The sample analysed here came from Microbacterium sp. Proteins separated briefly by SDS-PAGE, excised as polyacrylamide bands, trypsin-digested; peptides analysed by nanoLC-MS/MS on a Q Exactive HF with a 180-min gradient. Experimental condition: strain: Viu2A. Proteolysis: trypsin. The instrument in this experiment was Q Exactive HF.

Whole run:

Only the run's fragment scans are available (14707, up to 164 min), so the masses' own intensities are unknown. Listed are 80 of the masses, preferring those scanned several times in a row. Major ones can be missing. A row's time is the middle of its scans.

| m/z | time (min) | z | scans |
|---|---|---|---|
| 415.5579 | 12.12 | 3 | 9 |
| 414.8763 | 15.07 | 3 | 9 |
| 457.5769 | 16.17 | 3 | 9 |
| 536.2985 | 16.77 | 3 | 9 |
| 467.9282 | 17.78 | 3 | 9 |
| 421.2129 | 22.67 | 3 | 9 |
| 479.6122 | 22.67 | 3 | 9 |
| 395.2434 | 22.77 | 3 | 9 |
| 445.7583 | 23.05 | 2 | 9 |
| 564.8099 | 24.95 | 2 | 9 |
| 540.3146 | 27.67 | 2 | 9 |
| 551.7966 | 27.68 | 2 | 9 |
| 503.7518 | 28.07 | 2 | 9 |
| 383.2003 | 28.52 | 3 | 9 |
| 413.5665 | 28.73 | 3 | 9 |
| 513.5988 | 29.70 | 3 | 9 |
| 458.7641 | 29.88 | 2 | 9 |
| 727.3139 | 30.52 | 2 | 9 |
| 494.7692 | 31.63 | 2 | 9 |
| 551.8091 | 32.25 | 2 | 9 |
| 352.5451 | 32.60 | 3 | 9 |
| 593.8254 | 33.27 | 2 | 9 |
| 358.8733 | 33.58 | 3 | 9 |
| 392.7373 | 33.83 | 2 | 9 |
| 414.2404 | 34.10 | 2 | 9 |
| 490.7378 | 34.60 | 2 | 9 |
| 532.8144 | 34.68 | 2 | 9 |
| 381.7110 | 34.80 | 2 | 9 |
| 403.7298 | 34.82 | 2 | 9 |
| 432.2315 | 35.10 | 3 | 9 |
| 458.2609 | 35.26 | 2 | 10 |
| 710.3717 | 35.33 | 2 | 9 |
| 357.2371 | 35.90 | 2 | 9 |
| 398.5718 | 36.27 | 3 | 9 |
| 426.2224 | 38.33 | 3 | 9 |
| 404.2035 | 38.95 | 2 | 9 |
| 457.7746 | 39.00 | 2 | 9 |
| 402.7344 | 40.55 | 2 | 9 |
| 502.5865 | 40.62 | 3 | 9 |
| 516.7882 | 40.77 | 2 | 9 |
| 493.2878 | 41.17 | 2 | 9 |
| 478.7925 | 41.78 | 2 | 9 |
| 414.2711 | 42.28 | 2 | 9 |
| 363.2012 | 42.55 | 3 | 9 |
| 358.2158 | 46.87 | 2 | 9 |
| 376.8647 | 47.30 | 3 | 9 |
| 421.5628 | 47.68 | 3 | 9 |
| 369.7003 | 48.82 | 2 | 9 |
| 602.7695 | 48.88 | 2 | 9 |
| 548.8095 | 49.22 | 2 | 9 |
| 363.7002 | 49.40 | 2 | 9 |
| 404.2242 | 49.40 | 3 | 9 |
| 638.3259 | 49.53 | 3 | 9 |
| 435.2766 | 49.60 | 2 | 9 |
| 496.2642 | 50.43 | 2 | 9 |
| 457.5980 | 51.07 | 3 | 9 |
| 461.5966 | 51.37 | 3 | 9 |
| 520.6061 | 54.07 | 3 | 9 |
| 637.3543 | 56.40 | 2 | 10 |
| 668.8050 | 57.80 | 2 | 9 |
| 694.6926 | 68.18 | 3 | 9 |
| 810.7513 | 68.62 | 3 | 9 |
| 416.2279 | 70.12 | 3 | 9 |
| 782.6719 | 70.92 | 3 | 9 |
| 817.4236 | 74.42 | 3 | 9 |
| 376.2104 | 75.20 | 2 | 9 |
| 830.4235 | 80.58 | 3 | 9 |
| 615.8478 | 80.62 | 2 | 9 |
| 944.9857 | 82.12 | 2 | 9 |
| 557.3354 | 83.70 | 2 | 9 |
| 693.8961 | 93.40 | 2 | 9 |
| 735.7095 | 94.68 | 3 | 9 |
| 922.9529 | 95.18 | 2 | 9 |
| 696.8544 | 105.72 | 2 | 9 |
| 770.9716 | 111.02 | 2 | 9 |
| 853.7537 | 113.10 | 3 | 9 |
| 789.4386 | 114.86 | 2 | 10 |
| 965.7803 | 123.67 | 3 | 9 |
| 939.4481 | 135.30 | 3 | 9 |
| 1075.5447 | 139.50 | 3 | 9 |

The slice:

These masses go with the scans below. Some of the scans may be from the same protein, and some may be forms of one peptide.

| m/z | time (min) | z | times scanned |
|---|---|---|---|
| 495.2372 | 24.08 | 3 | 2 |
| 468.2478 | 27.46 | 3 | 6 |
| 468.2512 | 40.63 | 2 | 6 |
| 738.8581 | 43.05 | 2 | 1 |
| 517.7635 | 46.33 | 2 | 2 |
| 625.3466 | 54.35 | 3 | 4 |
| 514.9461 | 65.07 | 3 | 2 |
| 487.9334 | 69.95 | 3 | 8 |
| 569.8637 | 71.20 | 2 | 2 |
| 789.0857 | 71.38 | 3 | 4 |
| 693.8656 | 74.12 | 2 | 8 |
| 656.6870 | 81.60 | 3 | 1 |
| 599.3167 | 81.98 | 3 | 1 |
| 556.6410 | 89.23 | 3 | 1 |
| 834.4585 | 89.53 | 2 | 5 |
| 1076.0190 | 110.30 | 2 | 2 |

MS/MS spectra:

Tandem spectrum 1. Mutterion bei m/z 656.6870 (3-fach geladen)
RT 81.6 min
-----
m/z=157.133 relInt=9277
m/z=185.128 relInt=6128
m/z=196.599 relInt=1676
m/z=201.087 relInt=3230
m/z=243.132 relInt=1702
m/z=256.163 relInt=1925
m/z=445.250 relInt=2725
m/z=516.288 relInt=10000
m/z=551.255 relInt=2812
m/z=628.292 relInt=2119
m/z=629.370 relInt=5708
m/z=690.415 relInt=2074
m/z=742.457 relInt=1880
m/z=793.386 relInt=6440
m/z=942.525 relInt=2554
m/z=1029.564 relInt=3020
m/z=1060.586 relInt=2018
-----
Identified fragments:
445.250,y4+
516.288,y5+ +A
629.370,y6+ +L
742.457,y7+ +L
942.525,y9+ +AE
1029.564,y10+ +S
185.128,b2+ +AL
256.163,b3+ +A
157.133,a2+
201.087,int. AE
243.132,int. EL
628.292,int. PDKSAE
Likeliest peptide: ALAEVDPDKSAELLAQAAR (prob. 90%)

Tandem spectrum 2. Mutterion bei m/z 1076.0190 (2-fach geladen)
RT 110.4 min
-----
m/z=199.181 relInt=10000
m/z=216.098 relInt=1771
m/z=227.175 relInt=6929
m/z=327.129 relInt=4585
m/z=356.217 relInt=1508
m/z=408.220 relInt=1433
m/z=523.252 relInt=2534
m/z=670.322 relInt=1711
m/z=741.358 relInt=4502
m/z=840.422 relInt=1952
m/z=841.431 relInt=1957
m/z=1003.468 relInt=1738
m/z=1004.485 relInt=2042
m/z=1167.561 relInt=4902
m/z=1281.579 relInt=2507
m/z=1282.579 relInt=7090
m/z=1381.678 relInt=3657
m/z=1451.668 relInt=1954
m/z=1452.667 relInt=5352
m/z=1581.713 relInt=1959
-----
Identified fragments:
408.220,y3+ +NFK
523.252,y4+ +D
670.322,y5+ +F
741.358,y6+ +A
840.422,y7+ +V
1281.579,y10+ +DYY
1451.668,y12+ +AV
227.175,b2+ +LI
356.217,b3+ +E
199.181,a2+
216.098,int. NT
841.431,y7+ isotope
Likeliest peptide: LIENTEAVDYYVAFDNFK (prob. 99%)

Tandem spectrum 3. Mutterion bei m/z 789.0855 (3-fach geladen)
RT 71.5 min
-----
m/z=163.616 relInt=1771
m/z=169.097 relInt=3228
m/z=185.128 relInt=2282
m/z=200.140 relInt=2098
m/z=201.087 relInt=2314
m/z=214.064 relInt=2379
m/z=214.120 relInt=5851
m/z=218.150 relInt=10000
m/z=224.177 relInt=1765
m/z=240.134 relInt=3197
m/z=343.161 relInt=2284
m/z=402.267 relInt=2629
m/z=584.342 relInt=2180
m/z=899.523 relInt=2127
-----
Identified fragments:
218.150,y2+ +AK
402.267,y4+ +AL
899.523,y9+
214.120,b3+ +AAA
343.161,b4+ +E
584.342,b6+ +KI
200.140,y2-H2O+
185.128,int. AL
201.087,int. AE
Likeliest peptide: AAAEKIEADRFYTPTEAVALAK (prob. 90%)

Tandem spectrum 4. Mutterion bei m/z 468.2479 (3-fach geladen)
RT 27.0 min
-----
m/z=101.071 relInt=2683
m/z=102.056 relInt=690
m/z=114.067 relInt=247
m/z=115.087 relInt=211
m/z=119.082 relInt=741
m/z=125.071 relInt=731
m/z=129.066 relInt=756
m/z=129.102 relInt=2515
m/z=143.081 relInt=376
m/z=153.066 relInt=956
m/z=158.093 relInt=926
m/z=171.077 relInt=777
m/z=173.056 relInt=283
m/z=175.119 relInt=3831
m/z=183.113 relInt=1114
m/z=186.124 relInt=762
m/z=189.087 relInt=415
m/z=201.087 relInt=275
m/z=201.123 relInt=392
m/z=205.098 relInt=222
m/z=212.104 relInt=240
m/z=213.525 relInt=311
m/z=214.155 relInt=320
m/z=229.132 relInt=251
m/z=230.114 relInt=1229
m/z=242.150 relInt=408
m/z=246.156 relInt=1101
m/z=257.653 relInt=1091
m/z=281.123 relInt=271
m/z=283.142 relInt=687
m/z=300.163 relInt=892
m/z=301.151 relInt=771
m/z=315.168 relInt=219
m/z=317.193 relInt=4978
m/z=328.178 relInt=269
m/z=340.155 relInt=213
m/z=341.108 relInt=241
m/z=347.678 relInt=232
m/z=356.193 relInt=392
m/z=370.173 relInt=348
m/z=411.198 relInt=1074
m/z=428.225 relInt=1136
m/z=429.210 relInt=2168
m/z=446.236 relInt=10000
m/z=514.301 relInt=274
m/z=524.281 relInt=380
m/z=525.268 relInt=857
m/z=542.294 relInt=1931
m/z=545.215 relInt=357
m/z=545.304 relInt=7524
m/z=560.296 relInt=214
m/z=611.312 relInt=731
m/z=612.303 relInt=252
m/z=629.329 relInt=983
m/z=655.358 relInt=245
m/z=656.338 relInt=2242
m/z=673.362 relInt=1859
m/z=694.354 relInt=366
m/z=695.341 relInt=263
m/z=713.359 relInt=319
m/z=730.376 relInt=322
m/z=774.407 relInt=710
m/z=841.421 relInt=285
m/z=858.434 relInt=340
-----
Identified fragments:
175.119,y1+ +R
246.156,y2+ +A
317.193,y3+ +A
446.236,y4+ +E
545.304,y5+ +V
673.362,y6+ +Q
774.407,y7+ +T
173.056,b2+ +DG
301.151,b3+ +K
429.210,b4+ +Q
542.294,b5+ +L
629.329,b6+ +S
315.168,b6++
730.376,b7+ +T
858.434,b8+ +Q
158.093,y1-NH3+
229.132,y2-NH3+
300.163,y3-NH3+
428.225,y4-H2O+
655.358,y6-H2O+
656.338,y6-NH3+
328.178,y6-H2O++
283.142,b3-H2O+
411.198,b4-H2O+
524.281,b5-H2O+
525.268,b5-NH3+
611.312,b6-H2O+
612.303,b6-NH3+
514.301,a5+
115.087,int. AA-CO
143.081,int. AA
171.077,int. ST-H2O
183.113,int. LS-H2O
186.124,int. GK
189.087,int. ST
201.087,int. EA
201.123,int. LS
212.104,int. TQ-H2O
214.155,int. QL-CO
230.114,int. TQ
242.150,int. QL
101.071,immonium Q
102.056,immonium E
Likeliest peptide: DGKQLSTQVEAAR (prob. 99%)

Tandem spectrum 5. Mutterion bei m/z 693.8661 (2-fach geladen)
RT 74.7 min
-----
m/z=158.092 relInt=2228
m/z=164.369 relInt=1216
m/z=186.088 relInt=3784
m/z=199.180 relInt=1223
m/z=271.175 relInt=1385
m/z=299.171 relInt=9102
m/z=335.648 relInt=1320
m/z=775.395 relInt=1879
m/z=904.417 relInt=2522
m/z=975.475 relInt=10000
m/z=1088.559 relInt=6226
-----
Identified fragments:
775.395,y7+
975.475,y9+ +AE
1088.559,y10+ +I
186.088,b2+ +NA
299.171,b3+ +L
158.092,a2+
271.175,a3+
Likeliest peptide: NALIAEAETEVAR (prob. 90%)

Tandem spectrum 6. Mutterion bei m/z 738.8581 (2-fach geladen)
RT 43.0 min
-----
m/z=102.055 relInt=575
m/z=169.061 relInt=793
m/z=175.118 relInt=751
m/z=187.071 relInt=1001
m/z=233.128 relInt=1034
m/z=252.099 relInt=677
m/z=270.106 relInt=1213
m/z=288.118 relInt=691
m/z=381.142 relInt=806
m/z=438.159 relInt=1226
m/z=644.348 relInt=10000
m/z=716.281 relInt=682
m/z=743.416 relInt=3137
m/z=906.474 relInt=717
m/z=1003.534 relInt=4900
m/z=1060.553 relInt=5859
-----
Identified fragments:
175.118,y1+ +R
644.348,y7+
743.416,y8+ +V
906.474,y9+ +Y
1003.534,y10+ +P
1060.553,y11+ +G
187.071,b2+ +EG
288.118,b3+ +T
169.061,b2-H2O+
270.106,b3-H2O+
716.281,b7-H2O+
102.055,a1+
Likeliest peptide: EGTEGPYVGNGGAIR (prob. 99%)

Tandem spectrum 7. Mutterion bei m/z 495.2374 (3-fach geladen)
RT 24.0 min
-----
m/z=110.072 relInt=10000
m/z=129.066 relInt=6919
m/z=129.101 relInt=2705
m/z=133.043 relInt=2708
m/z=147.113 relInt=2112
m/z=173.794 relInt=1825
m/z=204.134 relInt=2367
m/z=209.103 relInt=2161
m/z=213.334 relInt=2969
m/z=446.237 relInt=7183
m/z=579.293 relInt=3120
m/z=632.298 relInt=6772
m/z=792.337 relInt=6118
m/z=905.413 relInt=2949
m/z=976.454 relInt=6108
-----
Identified fragments:
147.113,y1+ +K
204.134,y2+ +G
446.237,y5+ +NGA
632.298,y7+ +GE
792.337,y8+ +C(cam)
905.413,y9+ +I
976.454,y10+ +A
129.066,b2+ +AG
579.293,b6+
129.101,y1-H2O+
209.103,int. HA
110.072,immonium H
133.043,immonium C(cam)
Likeliest peptide: AGEIHAIC(cam)GENGAGK (prob. 99%)

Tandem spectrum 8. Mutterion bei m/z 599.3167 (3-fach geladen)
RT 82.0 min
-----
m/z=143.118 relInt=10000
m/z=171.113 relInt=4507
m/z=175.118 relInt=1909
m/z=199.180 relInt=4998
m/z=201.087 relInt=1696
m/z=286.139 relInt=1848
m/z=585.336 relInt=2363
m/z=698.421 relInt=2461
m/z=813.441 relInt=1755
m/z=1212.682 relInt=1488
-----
Identified fragments:
175.118,y1+ +R
585.336,y5+
698.421,y6+ +I
813.441,y7+ +D
171.113,b2+ +AV
143.118,a2+
201.087,int. AE
Likeliest peptide: AVAELGASHFDIPEAIR (prob. 90%)

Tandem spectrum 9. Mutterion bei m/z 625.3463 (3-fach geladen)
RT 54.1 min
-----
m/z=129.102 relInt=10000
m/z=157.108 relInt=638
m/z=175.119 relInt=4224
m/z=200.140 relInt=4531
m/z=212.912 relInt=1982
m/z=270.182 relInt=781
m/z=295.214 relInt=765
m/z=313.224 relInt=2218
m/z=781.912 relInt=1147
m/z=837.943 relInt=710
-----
Identified fragments:
175.119,y1+ +R
837.943,y16++
200.140,b2+ +KA
157.108,y1-H2O+
270.182,int. LVG
Likeliest peptide: KAQRLVGAAFDAAAIDTR (prob. 60%)

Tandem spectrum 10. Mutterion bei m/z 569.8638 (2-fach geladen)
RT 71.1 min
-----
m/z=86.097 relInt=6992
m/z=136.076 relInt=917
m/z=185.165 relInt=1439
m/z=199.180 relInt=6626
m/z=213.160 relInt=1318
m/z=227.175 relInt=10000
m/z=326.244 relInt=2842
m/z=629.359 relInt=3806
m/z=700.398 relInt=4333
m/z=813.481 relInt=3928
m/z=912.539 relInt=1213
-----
Identified fragments:
629.359,y7+
700.398,y8+ +A
813.481,y9+ +L
912.539,y10+ +V
227.175,b2+ +LL
326.244,b3+ +V
199.180,a2+
185.165,int. LV-CO
213.160,int. LV
86.097,immonium L/I
Likeliest peptide: LLVLAGPTAVGK (prob. 85%)

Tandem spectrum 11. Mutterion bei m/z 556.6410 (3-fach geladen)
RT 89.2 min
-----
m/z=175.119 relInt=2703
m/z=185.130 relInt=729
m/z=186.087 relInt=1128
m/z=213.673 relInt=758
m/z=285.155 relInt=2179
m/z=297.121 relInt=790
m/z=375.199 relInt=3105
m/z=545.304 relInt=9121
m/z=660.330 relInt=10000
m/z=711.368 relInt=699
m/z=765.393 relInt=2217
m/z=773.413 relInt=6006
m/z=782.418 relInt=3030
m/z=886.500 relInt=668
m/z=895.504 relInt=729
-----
Identified fragments:
175.119,y1+ +R
375.199,y3+ +AE
545.304,y5+ +GL
660.330,y6+ +D
773.413,y7+ +L
886.500,y8+ +L
285.155,b3+ +VGQ
782.418,b8+
895.504,b9+ +L
765.393,b8-NH3+
185.130,int. AL
186.087,int. GQ
Likeliest peptide: VGQLQGQALLDGLAER (prob. 99%)

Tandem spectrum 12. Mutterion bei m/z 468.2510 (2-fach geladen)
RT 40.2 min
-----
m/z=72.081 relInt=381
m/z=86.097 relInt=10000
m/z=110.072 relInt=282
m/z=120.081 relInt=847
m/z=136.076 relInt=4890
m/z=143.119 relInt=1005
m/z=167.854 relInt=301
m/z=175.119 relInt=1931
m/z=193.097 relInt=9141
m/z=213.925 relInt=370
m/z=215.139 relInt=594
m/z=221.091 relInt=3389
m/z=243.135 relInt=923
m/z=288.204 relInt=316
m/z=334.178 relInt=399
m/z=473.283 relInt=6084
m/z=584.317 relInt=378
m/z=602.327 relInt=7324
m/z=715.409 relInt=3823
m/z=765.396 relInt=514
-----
Identified fragments:
175.119,y1+ +R
288.204,y2+ +L
473.283,y4+ +GQ
602.327,y5+ +E
715.409,y6+ +I
221.091,b2+ +GY
334.178,b3+ +I
584.317,y5-H2O+
193.097,a2+
215.139,int. IE-CO
243.135,int. IE
86.097,immonium L/I
136.076,immonium Y
Likeliest peptide: GYIEGQLR (prob. 99%)

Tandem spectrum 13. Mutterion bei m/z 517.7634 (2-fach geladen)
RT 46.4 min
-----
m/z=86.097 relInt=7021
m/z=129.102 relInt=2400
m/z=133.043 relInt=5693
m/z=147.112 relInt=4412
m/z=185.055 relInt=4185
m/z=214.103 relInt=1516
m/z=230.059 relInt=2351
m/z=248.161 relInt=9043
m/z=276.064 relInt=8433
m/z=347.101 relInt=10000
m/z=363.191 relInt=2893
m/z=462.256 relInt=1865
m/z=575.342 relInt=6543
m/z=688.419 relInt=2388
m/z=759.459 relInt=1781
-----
Identified fragments:
147.112,y1+ +K
248.161,y2+ +T
363.191,y3+ +D
462.256,y4+ +V
575.342,y5+ +L
688.419,y6+ +L
759.459,y7+ +A
276.064,b2+ +C(cam)D
347.101,b3+ +A
129.102,y1-H2O+
133.043,a1+
86.097,immonium L/I
Likeliest peptide: C(cam)DALLVDTK (prob. 99%)

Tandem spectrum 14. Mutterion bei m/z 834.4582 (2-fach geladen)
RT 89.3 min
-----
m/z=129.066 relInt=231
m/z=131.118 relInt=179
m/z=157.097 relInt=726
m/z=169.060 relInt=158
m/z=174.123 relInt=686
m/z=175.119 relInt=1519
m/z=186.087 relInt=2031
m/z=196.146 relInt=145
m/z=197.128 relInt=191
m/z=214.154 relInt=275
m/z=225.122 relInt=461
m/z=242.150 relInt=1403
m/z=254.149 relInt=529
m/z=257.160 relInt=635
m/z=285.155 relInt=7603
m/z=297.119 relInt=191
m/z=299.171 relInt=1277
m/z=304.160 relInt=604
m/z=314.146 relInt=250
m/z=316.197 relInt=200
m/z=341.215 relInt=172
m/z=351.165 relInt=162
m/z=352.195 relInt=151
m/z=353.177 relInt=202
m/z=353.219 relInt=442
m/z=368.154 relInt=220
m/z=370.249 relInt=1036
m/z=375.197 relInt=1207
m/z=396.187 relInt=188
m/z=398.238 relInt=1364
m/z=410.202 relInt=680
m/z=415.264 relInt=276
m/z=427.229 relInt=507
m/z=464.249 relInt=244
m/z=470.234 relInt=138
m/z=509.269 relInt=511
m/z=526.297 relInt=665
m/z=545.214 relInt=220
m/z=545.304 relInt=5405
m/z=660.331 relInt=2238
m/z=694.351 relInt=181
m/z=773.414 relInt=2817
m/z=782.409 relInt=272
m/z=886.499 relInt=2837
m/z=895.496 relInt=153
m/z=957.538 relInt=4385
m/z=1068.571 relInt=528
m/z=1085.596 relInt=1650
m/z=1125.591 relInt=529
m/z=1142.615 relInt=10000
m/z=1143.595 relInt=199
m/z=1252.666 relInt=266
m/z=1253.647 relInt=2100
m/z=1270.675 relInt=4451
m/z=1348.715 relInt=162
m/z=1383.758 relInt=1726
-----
Same neutral mass as scan 11, in a different charge state and at about the same time. Recurring here: scan 11's b8+, b9+, y1+, y3+, y5+, y6+, y7+ and y8+.
Identified fragments:
175.119,y1+ +R
304.160,y2+ +E
375.197,y3+ +A
545.304,y5+ +GL
660.331,y6+ +D
773.414,y7+ +L
886.499,y8+ +L
957.538,y9+ +A
1085.596,y10+ +Q
1142.615,y11+ +G
1270.675,y12+ +Q
1383.758,y13+ +L
157.097,b2+ +VG
285.155,b3+ +Q
398.238,b4+ +L
526.297,b5+ +Q
782.409,b8+ +GQA
895.496,b9+ +L
1068.571,y10-NH3+
1125.591,y11-NH3+
1252.666,y12-H2O+
1253.647,y12-NH3+
509.269,b5-NH3+
694.351,b7-NH3+
257.160,a3+
186.087,int. GQ
214.154,int. QL-CO
242.150,int. QL
299.171,int. GQL
314.146,int. QGQ
427.229,int. GQLQ
Likeliest peptide: VGQLQGQALLDGLAER (prob. 99%)

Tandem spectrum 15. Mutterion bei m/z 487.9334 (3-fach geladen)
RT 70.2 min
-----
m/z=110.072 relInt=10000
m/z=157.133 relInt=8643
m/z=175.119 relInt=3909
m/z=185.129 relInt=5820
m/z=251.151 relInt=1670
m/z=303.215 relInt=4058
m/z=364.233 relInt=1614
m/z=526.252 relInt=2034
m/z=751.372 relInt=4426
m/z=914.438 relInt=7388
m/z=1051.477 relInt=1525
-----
Identified fragments:
175.119,y1+ +R
303.215,y2+ +K
751.372,y6+
914.438,y7+ +Y
526.252,y8++ +H
185.129,b2+ +IA
157.133,a2+
251.151,int. LH
364.233,int. LLH
110.072,immonium H
Likeliest peptide: IALLHYFDGEKR (prob. 99%)

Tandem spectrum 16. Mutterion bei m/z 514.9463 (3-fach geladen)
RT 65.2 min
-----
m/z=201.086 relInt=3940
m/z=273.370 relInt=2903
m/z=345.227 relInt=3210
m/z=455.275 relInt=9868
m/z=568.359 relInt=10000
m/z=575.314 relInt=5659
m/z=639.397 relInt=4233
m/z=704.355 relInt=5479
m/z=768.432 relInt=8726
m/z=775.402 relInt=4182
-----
Identified fragments:
345.227,y3+ +VAR
575.314,y5+ +TE
704.355,y6+ +E
775.402,y7+ +A
455.275,b4+
568.359,b5+ +I
639.397,b6+ +A
768.432,b7+ +E
201.086,int. AE
Likeliest peptide: RNALIAEAETEVAR (prob. 99%)

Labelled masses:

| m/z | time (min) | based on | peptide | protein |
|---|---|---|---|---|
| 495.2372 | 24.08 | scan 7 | AGEIHAIC(cam)GENGAGK | Xylose ABC transporter ATP-binding protein (A0A4Y4BC41) |
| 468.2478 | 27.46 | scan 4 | DGKQLSTQVEAAR | xylF |
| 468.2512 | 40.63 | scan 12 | GYIEGQLR | DivIVA domain-containing protein (A0ACD4B9V8) |
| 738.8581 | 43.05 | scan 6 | EGTEGPYVGNGGAIR | 3-isopropylmalate dehydrogenase (A0ACD4B1X5) |
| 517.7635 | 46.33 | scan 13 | C(cam)DALLVDTK | Fe-S cluster assembly protein SufB (A0A4Y4BBX2) |
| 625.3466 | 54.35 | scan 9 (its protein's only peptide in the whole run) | KAQRLVGAAFDAAAIDTR (uncertain) | Naringenin-chalcone synthase (A0A4Y3QK04), if the peptide is right (rests on one peptide) |
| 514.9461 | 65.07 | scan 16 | RNALIAEAETEVAR | DivIVA domain-containing protein (A0ACD4B9V8) |
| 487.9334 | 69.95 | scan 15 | IALLHYFDGEKR | rplB |
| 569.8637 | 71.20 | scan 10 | LLVLAGPTAVGK | gmk |
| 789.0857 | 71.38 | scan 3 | AAAEKIEADRFYTPTEAVALAK | rplA |
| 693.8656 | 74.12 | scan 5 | NALIAEAETEVAR | DivIVA domain-containing protein (A0ACD4B9V8) |
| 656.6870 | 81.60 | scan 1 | ALAEVDPDKSAELLAQAAR | ABC transporter substrate-binding protein (A0AAD3ZZX5) |
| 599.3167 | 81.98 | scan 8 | AVAELGASHFDIPEAIR | DUF885 domain-containing protein (A0A4Y4B987) |
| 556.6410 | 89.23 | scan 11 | VGQLQGQALLDGLAER | xylF |
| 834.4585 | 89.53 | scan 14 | VGQLQGQALLDGLAER | xylF |
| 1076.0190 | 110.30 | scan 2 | LIENTEAVDYYVAFDNFK | xylF |

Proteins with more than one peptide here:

- Scans 2, 4, 11 and 14: 3 peptides of Sugar ABC transporter substrate-binding protein (xylF, A0A4Y4BA09, Microbacterium maritypicum). These scans cover residues 112-124 and 136-169 of its 371 residues.
- Scans 5, 12 and 16: 3 peptides of DivIVA domain-containing protein (NMQ05_07210, A0ACD4B9V8, Microbacterium maritypicum). These scans cover residues 116-129 and 172-179 of its 198 residues.